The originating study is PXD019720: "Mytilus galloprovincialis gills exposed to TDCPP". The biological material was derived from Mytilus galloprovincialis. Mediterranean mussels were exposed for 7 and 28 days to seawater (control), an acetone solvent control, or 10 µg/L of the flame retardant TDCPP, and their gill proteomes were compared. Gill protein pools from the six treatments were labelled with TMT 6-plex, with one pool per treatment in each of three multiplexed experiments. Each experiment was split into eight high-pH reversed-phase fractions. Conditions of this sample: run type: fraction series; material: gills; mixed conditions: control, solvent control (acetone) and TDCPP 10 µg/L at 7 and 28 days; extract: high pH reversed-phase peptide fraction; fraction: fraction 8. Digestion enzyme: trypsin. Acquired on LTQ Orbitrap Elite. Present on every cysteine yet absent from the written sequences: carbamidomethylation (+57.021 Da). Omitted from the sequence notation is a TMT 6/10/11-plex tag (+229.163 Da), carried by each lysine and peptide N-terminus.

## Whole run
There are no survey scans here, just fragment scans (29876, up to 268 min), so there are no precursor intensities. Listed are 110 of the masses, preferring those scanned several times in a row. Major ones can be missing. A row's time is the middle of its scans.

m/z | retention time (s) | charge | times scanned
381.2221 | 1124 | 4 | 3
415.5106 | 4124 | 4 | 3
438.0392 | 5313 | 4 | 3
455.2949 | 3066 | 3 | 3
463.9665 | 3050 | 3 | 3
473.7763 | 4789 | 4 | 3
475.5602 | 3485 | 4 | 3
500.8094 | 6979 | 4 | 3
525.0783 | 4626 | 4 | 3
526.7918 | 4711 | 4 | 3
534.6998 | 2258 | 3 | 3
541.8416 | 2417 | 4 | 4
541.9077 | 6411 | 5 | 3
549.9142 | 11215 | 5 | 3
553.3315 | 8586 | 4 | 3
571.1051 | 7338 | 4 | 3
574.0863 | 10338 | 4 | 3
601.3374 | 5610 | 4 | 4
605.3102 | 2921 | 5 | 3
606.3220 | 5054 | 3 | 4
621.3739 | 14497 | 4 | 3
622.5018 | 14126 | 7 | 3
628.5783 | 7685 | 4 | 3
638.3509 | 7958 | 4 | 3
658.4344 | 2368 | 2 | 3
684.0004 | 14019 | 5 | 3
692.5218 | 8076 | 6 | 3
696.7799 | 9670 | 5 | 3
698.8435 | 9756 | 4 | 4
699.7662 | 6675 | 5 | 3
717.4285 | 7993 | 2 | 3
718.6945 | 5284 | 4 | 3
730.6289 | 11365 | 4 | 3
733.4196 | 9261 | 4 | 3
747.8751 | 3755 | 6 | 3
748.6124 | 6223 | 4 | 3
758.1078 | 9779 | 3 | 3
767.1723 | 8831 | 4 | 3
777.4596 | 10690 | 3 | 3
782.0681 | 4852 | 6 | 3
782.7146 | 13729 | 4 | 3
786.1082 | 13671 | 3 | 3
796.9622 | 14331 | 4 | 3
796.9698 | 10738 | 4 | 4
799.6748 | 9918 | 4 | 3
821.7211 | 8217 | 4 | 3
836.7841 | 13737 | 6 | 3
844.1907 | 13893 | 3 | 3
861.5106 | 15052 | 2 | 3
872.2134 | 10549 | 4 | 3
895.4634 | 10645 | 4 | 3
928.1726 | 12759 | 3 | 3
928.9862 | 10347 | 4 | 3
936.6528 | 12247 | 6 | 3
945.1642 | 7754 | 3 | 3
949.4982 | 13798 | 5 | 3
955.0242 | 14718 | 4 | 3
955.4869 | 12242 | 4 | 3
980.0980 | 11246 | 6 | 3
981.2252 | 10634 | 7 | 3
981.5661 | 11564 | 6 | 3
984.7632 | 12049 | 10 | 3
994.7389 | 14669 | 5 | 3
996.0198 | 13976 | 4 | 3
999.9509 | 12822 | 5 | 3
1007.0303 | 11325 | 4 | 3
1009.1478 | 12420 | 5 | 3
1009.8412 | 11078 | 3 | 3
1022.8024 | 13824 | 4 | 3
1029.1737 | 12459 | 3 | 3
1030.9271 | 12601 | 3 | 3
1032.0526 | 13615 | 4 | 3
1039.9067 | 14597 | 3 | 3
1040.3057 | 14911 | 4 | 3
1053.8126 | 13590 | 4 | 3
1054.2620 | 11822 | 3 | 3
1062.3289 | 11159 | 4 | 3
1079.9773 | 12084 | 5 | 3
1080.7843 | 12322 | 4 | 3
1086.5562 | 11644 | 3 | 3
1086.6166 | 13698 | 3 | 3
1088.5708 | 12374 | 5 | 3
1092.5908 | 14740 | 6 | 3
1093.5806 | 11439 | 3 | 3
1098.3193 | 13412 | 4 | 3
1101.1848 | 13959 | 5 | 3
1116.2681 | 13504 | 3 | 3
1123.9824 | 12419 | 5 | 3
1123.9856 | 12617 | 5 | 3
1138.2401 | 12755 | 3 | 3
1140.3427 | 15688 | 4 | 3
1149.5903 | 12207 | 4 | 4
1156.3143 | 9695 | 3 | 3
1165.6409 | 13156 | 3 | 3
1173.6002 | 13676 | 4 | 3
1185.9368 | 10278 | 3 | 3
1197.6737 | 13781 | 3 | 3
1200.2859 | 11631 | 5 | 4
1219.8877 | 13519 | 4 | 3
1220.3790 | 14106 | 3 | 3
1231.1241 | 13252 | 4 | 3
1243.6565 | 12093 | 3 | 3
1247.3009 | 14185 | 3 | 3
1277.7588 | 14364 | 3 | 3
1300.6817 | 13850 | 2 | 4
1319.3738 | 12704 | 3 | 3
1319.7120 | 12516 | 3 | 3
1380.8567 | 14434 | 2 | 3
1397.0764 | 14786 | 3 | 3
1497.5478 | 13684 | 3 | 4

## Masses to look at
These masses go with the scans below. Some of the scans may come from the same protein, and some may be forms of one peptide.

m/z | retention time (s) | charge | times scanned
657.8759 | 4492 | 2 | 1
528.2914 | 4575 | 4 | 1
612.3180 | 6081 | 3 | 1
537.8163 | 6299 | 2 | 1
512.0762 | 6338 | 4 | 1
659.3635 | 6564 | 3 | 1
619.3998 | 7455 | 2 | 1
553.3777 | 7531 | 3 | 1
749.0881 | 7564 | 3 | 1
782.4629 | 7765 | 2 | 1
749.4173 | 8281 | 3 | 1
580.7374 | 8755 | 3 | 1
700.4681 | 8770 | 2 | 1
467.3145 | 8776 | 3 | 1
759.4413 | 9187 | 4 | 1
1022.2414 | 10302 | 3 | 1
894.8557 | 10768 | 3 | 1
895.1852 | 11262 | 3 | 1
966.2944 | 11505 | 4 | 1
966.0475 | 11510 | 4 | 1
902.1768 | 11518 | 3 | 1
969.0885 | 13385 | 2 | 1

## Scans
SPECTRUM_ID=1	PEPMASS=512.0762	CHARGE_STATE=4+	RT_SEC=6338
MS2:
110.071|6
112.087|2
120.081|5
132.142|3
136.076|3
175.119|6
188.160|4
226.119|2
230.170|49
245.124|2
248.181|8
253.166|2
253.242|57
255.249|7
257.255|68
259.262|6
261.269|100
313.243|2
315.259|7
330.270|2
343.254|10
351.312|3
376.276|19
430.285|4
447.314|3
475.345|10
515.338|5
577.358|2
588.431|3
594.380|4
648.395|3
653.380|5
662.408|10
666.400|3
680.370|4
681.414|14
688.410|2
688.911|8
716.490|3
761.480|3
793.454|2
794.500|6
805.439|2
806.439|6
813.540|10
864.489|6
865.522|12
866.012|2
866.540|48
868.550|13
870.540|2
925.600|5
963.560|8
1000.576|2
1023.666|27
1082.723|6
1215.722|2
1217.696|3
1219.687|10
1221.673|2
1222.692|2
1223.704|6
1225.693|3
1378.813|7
Matched peaks: y1 376.276, y2 475.345, y3 588.431, y5 716.490, y6 813.540, y8 1082.723, b4 963.560, b6-NH3 1215.722, immonium R-NH3 112.087, immonium F 120.081, intact tag 230.170
Shortlist: {"KNFDLRPGAIVK": "85%"}

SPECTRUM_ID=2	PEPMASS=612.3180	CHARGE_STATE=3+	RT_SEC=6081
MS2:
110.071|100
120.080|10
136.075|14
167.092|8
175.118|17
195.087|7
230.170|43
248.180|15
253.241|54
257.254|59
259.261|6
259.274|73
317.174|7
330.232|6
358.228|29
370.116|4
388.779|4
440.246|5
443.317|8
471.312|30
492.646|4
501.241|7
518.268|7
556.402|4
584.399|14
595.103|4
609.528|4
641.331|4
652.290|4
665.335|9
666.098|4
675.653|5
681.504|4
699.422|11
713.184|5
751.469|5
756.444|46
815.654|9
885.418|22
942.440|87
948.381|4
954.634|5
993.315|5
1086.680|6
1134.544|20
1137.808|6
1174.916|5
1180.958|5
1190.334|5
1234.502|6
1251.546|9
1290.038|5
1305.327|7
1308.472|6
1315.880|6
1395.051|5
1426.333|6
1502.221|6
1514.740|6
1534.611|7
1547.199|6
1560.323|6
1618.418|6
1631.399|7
Matched peaks: y1 175.118, y4 518.268, y5 665.335, y7 885.418, y8 942.440, y11 1251.546, b1 358.228, b2 471.312, b3 584.399, b4 699.422, b5 756.444, y4-NH3 501.241, a1 330.232, a2 443.317, a3 556.402, int. GH-CO 167.092, int. GH 195.087, immonium H 110.071, immonium F 120.080, immonium Y 136.075, intact tag 230.170
Shortlist: {"QLLN(deam)GHGGYFNTQR": "99%"}

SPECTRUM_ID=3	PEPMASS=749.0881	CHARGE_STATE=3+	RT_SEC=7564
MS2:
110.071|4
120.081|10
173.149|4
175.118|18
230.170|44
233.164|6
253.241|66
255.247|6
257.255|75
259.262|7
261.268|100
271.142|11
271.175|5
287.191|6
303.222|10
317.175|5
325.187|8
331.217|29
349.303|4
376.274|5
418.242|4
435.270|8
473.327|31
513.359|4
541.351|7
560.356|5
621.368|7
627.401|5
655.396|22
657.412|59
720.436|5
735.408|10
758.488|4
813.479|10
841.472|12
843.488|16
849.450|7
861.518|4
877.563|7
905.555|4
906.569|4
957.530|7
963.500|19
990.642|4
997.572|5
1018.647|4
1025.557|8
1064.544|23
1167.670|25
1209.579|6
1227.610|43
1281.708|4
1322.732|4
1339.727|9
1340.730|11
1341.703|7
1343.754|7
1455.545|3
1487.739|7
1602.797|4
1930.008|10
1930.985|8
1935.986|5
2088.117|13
Matched peaks: y1 175.118, y3 435.270, y5 621.368, y6 735.408, y7 849.450, y8 963.500, y9 1064.544, y10 1227.610, y12 1487.739, b1 287.191, b3 758.488, b4 905.555, b5 1018.647, y2-NH3 271.175, y3-NH3 418.242, y10-H2O 1209.579, a4 877.563, a5 990.642, immonium F 120.081, intact tag 230.170
Shortlist: {"GKNFLYTNNNSVFIR": "99%"}
Probably mixed in: TPINWPSPK/2 at m/z 749.44, with y1 376.274, y2 473.327, b3 541.351, y3 560.356, b4 655.396, y4 657.412, b5 841.472, y5 843.488, y6 957.530, b7 1025.557, y8 1167.670

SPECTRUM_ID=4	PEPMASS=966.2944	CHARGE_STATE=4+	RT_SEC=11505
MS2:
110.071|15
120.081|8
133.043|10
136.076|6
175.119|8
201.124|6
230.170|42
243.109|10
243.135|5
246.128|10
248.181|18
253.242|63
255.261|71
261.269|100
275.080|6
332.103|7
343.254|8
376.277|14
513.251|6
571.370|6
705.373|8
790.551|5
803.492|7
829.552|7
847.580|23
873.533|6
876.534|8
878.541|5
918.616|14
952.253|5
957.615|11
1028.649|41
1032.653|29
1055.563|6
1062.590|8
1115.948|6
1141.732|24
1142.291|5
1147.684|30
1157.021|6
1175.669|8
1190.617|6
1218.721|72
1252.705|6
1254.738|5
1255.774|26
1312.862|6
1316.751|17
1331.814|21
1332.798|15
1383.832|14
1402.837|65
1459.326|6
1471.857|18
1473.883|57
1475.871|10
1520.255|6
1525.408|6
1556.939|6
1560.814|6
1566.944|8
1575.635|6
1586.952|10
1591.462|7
Matched peaks: y1 376.277, y3 790.551, y4 847.580, y5 918.616, y6 1032.653, y7 1147.684, y8 1218.721, y9 1331.814, y10 1402.837, y11 1473.883, y12 1586.952, b1 343.254, b3 829.552, b5 957.615, b6 1028.649, b7 1141.732, b7++ 571.370, b8 1255.774, b9 1383.832, b11-NH3 1566.944, int. SL 201.124, int. NQ 243.109, int. NC 275.080, int. GNC 332.103, immonium C(cam) 133.043, intact tag 230.170
Shortlist: {"LKEGAAINQSLSCLGNCIAALADNAGGKK at M+1": "98%"}

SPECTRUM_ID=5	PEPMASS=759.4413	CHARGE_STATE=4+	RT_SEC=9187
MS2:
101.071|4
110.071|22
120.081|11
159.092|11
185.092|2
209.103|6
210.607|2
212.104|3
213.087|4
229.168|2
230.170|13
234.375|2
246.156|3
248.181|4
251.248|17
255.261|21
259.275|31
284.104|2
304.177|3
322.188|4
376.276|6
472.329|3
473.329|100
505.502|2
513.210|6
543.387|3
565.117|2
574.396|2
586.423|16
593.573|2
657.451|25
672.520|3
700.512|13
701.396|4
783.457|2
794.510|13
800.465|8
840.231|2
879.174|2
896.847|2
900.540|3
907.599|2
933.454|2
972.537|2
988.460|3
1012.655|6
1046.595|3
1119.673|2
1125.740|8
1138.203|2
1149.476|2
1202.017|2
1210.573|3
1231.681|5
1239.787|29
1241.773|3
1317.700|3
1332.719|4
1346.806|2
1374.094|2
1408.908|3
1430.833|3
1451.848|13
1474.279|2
Matched peaks: y1 376.276, y2 473.329, y4 657.451, y5 794.510, y6 907.599, b2 700.512, b5 1012.655, b6 1125.740, b7 1239.787, y8-NH3 1119.673, a2 672.520, int. PD-CO 185.092, int. HA 209.103, int. PN 212.104, int. PD 213.087, int. LHA 322.188, int. NPDW 513.210, immonium Q 101.071, immonium H 110.071, immonium F 120.081, immonium W 159.092, intact tag 230.170
Shortlist: {"KIPNTINPDWNFTQLHAIPK": "99%"}

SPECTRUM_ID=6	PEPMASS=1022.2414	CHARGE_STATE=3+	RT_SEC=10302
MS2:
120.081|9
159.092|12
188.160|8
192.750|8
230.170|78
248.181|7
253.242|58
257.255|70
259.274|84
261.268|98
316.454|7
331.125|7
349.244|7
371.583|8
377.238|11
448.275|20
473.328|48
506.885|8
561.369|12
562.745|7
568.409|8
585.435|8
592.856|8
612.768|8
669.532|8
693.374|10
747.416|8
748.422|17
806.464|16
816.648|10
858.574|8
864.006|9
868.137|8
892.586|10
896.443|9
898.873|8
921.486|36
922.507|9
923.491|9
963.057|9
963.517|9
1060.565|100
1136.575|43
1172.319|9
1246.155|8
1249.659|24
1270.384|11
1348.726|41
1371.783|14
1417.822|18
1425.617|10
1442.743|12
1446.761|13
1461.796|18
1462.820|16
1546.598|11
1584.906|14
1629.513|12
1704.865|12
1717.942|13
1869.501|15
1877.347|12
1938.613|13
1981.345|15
Matched peaks: y2 473.328, y5 748.422, y7 963.517, y8 1060.565, y9 1417.822, b1 377.238, b2 448.275, b5 693.374, b6 806.464, b7 921.486, b9 1136.575, b10 1249.659, b11 1348.726, a1 349.244, int. DTN 331.125, immonium F 120.081, immonium W 159.092, intact tag 230.170
Shortlist: {"FATGSIDTNIVIWKPSQGMSPK": "99%"}

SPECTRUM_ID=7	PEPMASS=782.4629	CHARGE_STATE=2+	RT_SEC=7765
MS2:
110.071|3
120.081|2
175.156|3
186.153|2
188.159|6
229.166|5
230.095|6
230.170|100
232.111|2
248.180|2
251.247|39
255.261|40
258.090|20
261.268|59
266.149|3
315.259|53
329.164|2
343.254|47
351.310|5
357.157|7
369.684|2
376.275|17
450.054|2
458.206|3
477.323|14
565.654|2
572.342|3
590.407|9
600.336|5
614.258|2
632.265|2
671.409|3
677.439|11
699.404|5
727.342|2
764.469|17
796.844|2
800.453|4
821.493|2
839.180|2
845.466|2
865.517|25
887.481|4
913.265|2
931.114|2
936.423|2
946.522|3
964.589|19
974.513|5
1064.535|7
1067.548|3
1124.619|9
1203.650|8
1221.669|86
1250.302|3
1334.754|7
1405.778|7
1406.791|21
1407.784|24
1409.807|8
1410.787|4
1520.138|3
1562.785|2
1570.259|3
Matched peaks: y1 376.275, y2 477.323, y3 590.407, y4 677.439, y5 764.469, y6 865.517, y7 964.589, y8 1124.619, y9 1221.669, b1 343.254, b3 600.336, b4 699.404, b5 800.453, b6 887.481, b7 974.513, y9-H2O 1203.650, a1 315.259, a3 572.342, a4 671.409, a7 946.522, int. PC-CO 230.095, int. PC 258.090, int. PCV 357.157, int. PCVT 458.206, intact tag 230.170
Shortlist: {"IPCVTSSLTK": "99%"}

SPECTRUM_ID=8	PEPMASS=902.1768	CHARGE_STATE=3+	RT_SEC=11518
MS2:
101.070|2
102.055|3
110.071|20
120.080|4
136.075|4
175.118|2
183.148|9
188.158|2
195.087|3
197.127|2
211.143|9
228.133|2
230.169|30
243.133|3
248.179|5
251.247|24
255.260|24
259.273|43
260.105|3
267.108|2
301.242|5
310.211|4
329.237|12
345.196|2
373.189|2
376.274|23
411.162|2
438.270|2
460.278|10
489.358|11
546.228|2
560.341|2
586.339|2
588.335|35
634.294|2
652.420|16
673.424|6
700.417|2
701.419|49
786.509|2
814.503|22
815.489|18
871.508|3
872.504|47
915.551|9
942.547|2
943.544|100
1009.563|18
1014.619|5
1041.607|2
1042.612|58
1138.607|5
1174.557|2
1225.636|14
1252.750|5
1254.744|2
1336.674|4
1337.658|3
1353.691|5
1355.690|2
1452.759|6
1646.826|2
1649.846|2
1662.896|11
Matched peaks: y1 376.274, y2 489.358, y3 652.420, y4 815.489, y5 872.504, y6 1009.563, y7 1138.607, y8 1225.636, y9 1353.691, y10 1452.759, y12 1662.896, b1 329.237, b2 460.278, b3 588.335, b4 701.419, b5 814.503, b6 943.544, b7 1042.612, b9 1252.750, y9-NH3 1336.674, a1 301.242, a3 560.341, a4 673.424, a5 786.509, a6 915.551, a7 1014.619, int. PI-CO 183.148, int. HG 195.087, int. VP 197.127, int. PI 211.143, int. VQ 228.133, int. LE 243.133, int. MQ 260.105, int. EH 267.108, int. VPI 310.211, int. MQL 373.189, int. SEHG 411.162, int. PIVQ 438.270, immonium Q 101.070, immonium E 102.055, immonium H 110.071, immonium Y 136.075, intact tag 230.169
Shortlist: {"VMQLLEVPIVQSEHGYYIK": "99%"}

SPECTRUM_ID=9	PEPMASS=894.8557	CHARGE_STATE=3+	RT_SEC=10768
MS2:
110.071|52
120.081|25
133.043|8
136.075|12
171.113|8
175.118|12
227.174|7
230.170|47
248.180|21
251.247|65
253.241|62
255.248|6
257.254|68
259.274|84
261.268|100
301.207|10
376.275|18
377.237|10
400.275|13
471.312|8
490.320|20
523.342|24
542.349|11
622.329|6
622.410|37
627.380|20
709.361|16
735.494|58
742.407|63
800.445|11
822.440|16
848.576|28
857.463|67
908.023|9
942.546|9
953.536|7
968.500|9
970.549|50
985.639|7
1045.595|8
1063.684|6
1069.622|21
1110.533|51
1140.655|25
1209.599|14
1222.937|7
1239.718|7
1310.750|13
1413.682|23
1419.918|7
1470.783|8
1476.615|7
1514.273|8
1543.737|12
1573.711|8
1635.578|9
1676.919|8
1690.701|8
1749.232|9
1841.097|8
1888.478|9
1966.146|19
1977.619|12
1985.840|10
Matched peaks: y1 376.275, y2 523.342, y3 622.410, y4 735.494, y5 848.576, y6 985.639, b1 301.207, b2 400.275, b3 471.312, b4 542.349, b7 800.445, b8 857.463, b9 970.549, b10 1069.622, b11 1140.655, b12 1239.718, b13 1310.750, b14 1470.783, immonium H 110.071, immonium F 120.081, immonium C(cam) 133.043, intact tag 230.170
Shortlist: {"AVAANGSGLVAVACINHIIVFK": "99%"}

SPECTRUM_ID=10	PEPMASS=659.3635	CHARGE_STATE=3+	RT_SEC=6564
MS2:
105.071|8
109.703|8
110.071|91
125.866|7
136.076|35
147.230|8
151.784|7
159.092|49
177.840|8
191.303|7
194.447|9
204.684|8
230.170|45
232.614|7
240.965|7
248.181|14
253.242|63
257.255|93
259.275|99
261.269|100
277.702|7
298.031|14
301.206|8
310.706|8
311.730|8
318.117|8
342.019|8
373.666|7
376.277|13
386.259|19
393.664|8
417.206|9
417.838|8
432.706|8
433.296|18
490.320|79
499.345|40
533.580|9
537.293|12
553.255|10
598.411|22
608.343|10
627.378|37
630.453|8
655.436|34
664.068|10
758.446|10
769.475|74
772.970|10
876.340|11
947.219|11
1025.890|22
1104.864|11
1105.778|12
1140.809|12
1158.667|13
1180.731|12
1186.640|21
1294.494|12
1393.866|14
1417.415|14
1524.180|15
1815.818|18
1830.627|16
Matched peaks: y1 376.277, y2 433.296, y3 490.320, y4 627.378, b2 386.259, b3 499.345, b4 598.411, b5 655.436, b6 769.475, b10 1186.640, immonium H 110.071, immonium Y 136.076, immonium W 159.092, intact tag 230.170
Shortlist: {"GVLVGNWSGSYHGGK": "99%"}

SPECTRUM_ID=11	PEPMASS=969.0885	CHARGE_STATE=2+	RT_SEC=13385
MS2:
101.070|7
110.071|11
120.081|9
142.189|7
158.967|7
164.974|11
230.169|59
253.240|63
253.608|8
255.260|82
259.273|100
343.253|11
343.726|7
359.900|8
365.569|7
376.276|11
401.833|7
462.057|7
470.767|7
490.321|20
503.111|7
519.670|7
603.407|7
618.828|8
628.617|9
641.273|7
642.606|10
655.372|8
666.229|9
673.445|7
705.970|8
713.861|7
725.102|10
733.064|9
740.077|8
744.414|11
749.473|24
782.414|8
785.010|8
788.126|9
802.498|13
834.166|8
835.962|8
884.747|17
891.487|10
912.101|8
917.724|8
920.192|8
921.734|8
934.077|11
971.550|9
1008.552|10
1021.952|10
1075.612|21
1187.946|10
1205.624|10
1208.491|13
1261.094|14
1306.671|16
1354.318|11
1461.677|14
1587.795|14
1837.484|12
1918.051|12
Matched peaks: y1 376.276, y4 749.473, b1 343.253, b2 490.321, b3 603.407, b5 802.498, b7 1075.612, immonium Q 101.070, immonium F 120.081, intact tag 230.169
Shortlist: {"LFLAQLCLPYIK": "80%"}

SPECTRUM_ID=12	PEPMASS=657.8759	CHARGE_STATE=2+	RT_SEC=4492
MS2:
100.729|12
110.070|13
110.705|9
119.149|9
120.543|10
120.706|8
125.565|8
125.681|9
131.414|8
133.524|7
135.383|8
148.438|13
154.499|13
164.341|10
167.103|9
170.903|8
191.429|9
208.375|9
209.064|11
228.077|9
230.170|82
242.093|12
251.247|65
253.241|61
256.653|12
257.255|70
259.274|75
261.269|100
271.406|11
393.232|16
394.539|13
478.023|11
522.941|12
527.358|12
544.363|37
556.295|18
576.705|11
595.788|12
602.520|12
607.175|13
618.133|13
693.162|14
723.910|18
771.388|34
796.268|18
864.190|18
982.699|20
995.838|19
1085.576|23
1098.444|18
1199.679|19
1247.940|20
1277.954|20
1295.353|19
Matched peaks: y3 544.363, b1 393.232, b2 556.295, b4 771.388, intact tag 230.170
Shortlist: {"YYTNPAK": "85%"}

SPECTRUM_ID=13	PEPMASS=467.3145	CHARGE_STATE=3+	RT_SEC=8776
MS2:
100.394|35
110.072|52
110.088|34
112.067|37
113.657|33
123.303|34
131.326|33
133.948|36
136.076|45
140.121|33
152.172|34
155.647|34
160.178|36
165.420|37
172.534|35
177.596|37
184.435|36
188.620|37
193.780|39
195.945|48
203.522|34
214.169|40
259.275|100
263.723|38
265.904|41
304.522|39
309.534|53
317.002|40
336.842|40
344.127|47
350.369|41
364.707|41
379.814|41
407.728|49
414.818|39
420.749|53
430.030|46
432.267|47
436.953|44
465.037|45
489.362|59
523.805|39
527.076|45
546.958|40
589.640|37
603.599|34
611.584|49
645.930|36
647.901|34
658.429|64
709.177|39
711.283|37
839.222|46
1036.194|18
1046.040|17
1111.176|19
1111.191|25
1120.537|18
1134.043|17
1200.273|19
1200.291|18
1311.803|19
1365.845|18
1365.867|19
Matched peaks: y2 489.362, b2 432.267, b4 658.429
Shortlist: {"TTLLPGVLK": "90%"}

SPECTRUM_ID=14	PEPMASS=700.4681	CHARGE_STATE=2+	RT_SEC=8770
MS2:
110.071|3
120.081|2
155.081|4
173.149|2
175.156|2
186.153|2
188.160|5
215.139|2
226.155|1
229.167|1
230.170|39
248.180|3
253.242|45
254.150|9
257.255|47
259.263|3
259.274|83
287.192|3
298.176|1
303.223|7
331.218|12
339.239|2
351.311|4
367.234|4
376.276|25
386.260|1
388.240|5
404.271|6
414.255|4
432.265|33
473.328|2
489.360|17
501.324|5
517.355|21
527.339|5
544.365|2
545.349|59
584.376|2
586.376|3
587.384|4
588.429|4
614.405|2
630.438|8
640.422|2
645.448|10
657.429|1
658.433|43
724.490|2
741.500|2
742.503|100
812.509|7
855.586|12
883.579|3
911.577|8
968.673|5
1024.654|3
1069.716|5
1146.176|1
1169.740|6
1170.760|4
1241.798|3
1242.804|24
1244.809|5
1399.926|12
The same neutral mass as scan 13, at another charge and at about the same time. Shared peaks include that scan's b2, b4 and y2.
Matched peaks: y1 376.276, y2 489.360, y3 588.429, y4 645.448, y5 742.503, y6 855.586, y7 968.673, y8 1069.716, b1 331.218, b2 432.265, b3 545.349, b4 658.433, b6 812.509, b7 911.577, b8 1024.654, b2-H2O 414.255, b3-H2O 527.339, b4-H2O 640.422, a1 303.223, a2 404.271, a3 517.355, a4 630.438, a7 883.579, p 1399.926, int. PG 155.081, int. TL 215.139, int. PGV 254.150, int. LPGV 367.234, intact tag 230.170
Shortlist: {"TTLLPGVLK": "99%"}

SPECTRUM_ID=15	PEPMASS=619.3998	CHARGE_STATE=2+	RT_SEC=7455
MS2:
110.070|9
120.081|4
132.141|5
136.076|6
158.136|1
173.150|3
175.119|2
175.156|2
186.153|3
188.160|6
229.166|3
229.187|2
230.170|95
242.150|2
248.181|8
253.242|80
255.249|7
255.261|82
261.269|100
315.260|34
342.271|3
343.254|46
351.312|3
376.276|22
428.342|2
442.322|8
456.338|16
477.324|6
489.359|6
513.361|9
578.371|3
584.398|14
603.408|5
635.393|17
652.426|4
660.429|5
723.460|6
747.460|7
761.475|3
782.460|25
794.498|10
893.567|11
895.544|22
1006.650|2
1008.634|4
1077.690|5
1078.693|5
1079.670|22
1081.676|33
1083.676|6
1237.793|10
Matched peaks: y1 376.276, y2 477.324, y3 578.371, y4 635.393, y5 782.460, y6 895.544, b1 343.254, b2 456.338, b3 603.408, b4 660.429, b5 761.475, a1 315.260, a2 428.342, p 1237.793, immonium F 120.081, intact tag 230.170
Shortlist: {"IIFGTTK": "99%"}

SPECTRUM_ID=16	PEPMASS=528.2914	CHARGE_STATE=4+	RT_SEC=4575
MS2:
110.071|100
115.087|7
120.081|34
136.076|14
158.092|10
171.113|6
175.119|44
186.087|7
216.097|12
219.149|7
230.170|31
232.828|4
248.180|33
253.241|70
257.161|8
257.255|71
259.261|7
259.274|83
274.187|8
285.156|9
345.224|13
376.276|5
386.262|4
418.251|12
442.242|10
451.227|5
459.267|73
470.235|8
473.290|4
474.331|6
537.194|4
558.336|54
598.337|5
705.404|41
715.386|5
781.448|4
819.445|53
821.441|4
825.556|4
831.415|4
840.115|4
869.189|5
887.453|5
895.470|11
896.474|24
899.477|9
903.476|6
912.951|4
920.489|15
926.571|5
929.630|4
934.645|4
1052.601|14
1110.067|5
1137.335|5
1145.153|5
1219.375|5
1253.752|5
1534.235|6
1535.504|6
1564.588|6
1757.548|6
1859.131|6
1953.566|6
Matched peaks: y1 175.119, y2 274.187, y3 345.224, y4 459.267, y5 558.336, y6 705.404, y7 819.445, y8 920.489, b2 418.251, y1-NH3 158.092, y2-NH3 257.161, y4-NH3 442.242, y8-NH3 903.476, int. AV 171.113, int. NA 186.087, int. TN 216.097, int. VNA 285.156, int. KD 473.290, immonium H 110.071, immonium F 120.081, immonium Y 136.076, intact tag 230.170
Shortlist: {"TSYKDHTNFVNAVR": "99%"}

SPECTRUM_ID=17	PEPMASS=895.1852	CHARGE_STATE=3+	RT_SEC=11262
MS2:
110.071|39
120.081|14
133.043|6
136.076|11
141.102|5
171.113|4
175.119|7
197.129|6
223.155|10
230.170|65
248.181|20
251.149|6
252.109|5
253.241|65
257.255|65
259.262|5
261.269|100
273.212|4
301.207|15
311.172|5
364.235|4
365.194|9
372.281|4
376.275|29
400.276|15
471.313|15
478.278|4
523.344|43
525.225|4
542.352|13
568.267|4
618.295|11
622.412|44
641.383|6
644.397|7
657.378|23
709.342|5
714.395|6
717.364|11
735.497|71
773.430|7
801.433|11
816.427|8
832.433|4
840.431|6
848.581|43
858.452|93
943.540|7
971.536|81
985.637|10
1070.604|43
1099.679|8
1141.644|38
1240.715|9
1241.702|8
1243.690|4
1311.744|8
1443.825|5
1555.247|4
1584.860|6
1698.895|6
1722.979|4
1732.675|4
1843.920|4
Compared with scan 9, the neutral mass is about 0.99 Da heavier. Recurring here: that scan's b3, b4, y1, y2, y3, y4, y5 and y6. Moved by the same mass: that scan's b7 to 801.433, b8 to 858.452, b9 to 971.536, b10 to 1070.604, b11 to 1141.644.
Matched peaks: y1 376.275, y2 523.344, y3 622.412, y4 735.497, y5 848.581, y6 985.637, y7 1099.679, y10 1443.825, b1 301.207, b2 400.276, b3 471.313, b4 542.352, b5 657.378, b6 714.395, b7 801.433, b8 858.452, b9 971.536, b10 1070.604, b11 1141.644, b12 1240.715, b13 1311.744, b15 1584.860, b16 1698.895, a1 273.212, a2 372.281, a7 773.430, a9 943.540, int. VA 171.113, int. HI-CO 223.155, int. HI 251.149, int. NH 252.109, int. HII 364.235, int. INH 365.194, int. INHI 478.278, int. CINH 525.225, immonium H 110.071, immonium F 120.081, immonium C(cam) 133.043, intact tag 230.170
Shortlist: {"AVAAN(deam)GSGLVAVACINHIIVFK": "99%"}

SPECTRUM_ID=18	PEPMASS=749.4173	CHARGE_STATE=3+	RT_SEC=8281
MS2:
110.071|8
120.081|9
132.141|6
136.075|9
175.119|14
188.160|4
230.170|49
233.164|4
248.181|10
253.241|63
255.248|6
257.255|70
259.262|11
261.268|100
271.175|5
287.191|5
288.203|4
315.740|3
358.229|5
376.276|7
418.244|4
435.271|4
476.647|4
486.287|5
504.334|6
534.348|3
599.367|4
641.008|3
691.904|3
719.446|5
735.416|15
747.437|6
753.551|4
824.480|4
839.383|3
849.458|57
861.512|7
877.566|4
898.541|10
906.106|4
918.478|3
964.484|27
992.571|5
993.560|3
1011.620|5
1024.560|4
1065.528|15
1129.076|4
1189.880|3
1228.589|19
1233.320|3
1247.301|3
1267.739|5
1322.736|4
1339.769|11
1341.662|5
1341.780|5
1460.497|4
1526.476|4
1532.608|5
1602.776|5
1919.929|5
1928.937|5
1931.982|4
Compared with scan 3, this peptide measures about 0.99 Da heavier. The peaks in common include scan 3's b1, y1, y3, y6 and y7. Moved by the same mass: scan 3's y8 to 964.484, y9 to 1065.528, y10 to 1228.589.
Matched peaks: y1 175.119, y2 288.203, y3 435.271, y4 534.348, y6 735.416, y7 849.458, y8 964.484, y9 1065.528, y10 1228.589, y11 1341.662, y13 1602.776, b1 287.191, y2-NH3 271.175, y3-NH3 418.244, immonium F 120.081, immonium Y 136.075, intact tag 230.170
Shortlist: {"GKNFLYTN(deam)NNSVFIR": "98%"}

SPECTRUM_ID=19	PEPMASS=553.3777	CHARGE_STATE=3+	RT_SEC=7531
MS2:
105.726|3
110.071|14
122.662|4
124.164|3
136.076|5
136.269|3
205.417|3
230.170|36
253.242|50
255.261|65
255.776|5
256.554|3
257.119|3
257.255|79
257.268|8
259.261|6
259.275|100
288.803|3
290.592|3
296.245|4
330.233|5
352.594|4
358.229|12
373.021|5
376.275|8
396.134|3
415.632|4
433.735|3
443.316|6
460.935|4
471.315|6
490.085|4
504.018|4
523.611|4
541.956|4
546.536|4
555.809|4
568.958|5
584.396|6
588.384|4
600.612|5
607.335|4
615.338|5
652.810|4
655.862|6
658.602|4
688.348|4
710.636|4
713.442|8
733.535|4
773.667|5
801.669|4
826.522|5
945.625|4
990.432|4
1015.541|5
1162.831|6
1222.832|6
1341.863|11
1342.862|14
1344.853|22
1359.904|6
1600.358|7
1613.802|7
Matched peaks: y1 376.275, y2 733.535, b1 358.229, b2 471.315, b3 584.396, b4 713.442, b5 826.522, a1 330.233, a2 443.316, intact tag 230.170
Shortlist: {"QLLEIVKK": "90%"}

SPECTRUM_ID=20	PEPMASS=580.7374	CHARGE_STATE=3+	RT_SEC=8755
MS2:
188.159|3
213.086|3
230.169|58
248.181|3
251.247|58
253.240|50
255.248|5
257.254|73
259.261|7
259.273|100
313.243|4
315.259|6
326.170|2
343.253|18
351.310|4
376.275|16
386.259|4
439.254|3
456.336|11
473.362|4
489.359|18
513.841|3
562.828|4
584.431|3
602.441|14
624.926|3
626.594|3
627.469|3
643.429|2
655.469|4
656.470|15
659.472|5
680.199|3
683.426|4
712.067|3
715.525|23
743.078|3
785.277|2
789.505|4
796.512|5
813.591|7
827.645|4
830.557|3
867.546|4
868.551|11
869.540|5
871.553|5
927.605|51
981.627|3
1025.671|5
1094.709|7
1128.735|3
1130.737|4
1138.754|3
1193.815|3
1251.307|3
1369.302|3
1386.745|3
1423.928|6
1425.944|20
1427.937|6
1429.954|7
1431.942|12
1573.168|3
Matched peaks: y1 376.275, y2 489.359, y3 602.441, y4 715.525, y5 830.557, y6 927.605, b1 343.253, b2 456.336, b3 813.591, b5 1025.671, b6 1138.754, y3-H2O 584.431, a1 315.259, int. PDI 326.170, int. PDIL 439.254, int. LKPD 683.426, intact tag 230.169
Shortlist: {"LLKPDILIK": "99%"}

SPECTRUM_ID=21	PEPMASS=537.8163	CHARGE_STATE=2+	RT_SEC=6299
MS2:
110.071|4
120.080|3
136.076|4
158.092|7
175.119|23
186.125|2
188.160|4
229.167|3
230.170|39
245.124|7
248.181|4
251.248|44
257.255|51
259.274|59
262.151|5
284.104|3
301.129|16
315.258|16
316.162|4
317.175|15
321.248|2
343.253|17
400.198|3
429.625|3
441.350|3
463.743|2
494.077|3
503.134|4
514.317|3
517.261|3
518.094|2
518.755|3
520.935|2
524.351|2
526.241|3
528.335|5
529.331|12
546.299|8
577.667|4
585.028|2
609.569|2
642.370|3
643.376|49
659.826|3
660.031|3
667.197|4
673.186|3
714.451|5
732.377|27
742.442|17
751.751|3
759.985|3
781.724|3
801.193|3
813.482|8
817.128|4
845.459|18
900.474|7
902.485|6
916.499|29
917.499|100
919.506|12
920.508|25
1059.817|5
Matched peaks: y1 175.119, y2 262.151, y5 546.299, y6 732.377, b1 343.253, b2 529.331, b3 643.376, b4 742.442, b5 813.482, y1-NH3 158.092, y2-NH3 245.124, y3-NH3 316.162, a1 315.258, a4 714.451, int. WNV 400.198, intact tag 230.170
Shortlist: {"IWNVASR": "98%"}

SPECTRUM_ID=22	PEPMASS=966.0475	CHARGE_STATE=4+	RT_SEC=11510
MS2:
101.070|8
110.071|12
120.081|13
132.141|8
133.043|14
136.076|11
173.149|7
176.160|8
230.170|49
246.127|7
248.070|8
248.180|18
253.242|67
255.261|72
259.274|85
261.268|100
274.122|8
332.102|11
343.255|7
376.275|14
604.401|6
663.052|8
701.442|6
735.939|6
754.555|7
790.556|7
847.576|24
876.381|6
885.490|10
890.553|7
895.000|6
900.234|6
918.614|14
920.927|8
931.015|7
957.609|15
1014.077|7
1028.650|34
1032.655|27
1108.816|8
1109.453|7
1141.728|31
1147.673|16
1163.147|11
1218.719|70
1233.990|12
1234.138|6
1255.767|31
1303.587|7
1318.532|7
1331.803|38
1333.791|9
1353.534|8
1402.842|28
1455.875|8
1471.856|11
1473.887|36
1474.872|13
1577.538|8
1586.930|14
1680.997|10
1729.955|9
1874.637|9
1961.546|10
Matched peaks: y1 376.275, y3 790.556, y4 847.576, y5 918.614, y6 1032.655, y7 1147.673, y8 1218.719, y9 1331.803, y10 1402.842, y11 1473.887, y14++ 931.015, b1 343.255, b5 957.609, b6 1028.650, b7 1141.728, b8 1255.767, b10++ 735.939, y11-H2O 1455.875, y13-NH3 1729.955, int. GNC 332.102, immonium Q 101.070, immonium C(cam) 133.043, intact tag 230.170
Shortlist: {"LKEGAAINQSLSCLGNCIAALADNAGGKK": "99%"}

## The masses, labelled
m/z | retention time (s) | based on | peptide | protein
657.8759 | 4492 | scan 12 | YYTNPAK | Collagen, type XVIII, alpha (A0A8B6F7Q1)
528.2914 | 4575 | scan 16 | TSYKDHTNFVNAVR | Actin-interacting protein 1 (A0A8B6HDB4)
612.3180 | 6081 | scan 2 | QLLN(deam)GHGGYFNTQR | Collagen, type XVIII, alpha (A0A8B6F7Q1)
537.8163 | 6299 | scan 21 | IWNVASR | Actin-interacting protein 1 (A0A8B6HDB4)
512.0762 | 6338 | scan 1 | KNFDLRPGAIVK | S-adenosylmethionine synthase (A0A8B6BFG4)
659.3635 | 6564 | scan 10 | GVLVGNWSGSYHGGK | Transglutaminase 1 (A0A8B6CK43)
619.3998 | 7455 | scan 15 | IIFGTTK | Kinesin-like protein 6 (A0A8B6FW02)
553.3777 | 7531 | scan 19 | QLLEIVKK | S-adenosylmethionine synthase (A0A8B6BFG4)
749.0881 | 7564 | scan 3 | GKNFLYTNNNSVFIR | Actin-interacting protein 1 (A0A8B6HDB4)
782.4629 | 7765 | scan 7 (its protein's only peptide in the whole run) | IPCVTSSLTK | Caspase 7 (A0A8B6CH59) (rests on one peptide)
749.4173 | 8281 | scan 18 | GKNFLYTN(deam)NNSVFIR | Actin-interacting protein 1 (A0A8B6HDB4)
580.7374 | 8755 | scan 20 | LLKPDILIK | Transglutaminase 1 (A0A8B6CK43)
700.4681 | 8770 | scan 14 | TTLLPGVLK | Phenylalanyl-tRNA synthetase beta chain (A0A8B6DZJ3)
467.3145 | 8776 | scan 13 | TTLLPGVLK | Phenylalanyl-tRNA synthetase beta chain (A0A8B6DZJ3)
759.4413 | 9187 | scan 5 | KIPNTINPDWNFTQLHAIPK | Kinesin-like protein 6 (A0A8B6FW02)
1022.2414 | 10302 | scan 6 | FATGSIDTNIVIWKPSQGMSPK | Actin-interacting protein 1 (A0A8B6HDB4)
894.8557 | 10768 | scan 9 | AVAANGSGLVAVACINHIIVFK | Actin-interacting protein 1 (A0A8B6HDB4)
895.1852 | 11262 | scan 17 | AVAAN(deam)GSGLVAVACINHIIVFK | Actin-interacting protein 1 (A0A8B6HDB4)
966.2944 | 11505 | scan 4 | LKEGAAINQSLSCLGNCIAALADNAGGKK at M+1 | Kinesin-like protein 6 (A0A8B6FW02)
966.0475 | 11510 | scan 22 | LKEGAAINQSLSCLGNCIAALADNAGGKK | Kinesin-like protein 6 (A0A8B6FW02)
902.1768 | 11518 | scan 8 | VMQLLEVPIVQSEHGYYIK | Phenylalanyl-tRNA synthetase beta chain (A0A8B6DZJ3)
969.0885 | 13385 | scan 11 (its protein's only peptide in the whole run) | LFLAQLCLPYIK (uncertain) | Uncharacterized protein (A0A8B6GNI1), if the peptide is right (rests on one peptide)

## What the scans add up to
- Scans 1 and 19: 2 peptides of S-adenosylmethionine synthase (MGAL_10B001377, A0A8B6BFG4). These scans cover residues 360-378 of its 411 residues.
- Scans 2 and 12: 2 peptides of Collagen, type XVIII, alpha (MGAL_10B039461, A0A8B6F7Q1). These scans cover residues 350-356 and 1402-1415 of its 1499 residues.
- Scans 3, 6, 9, 16, 17, 18 and 21: 5 peptides of Actin-interacting protein 1 (MGAL_10B076930, A0A8B6HDB4). These scans cover residues 30-44, 184-197, 260-266, 408-429 and 541-562 of its 599 residues.
- Scans 4, 5, 15 and 22: 3 peptides of Kinesin-like protein 6 (MGAL_10B076304, A0A8B6FW02). These scans cover residues 250-278, 523-529 and 786-805 of its 1037 residues.
- Scans 8, 13 and 14: 2 peptides of Phenylalanyl-tRNA synthetase beta chain (MGAL_10B012203, A0A8B6DZJ3). These scans cover residues 172-180 and 238-256 of its 309 residues.
- Scans 10 and 20: 2 peptides of Transglutaminase 1 (MGAL_10B017019, A0A8B6CK43). These scans cover residues 224-238 and 588-596 of its 688 residues.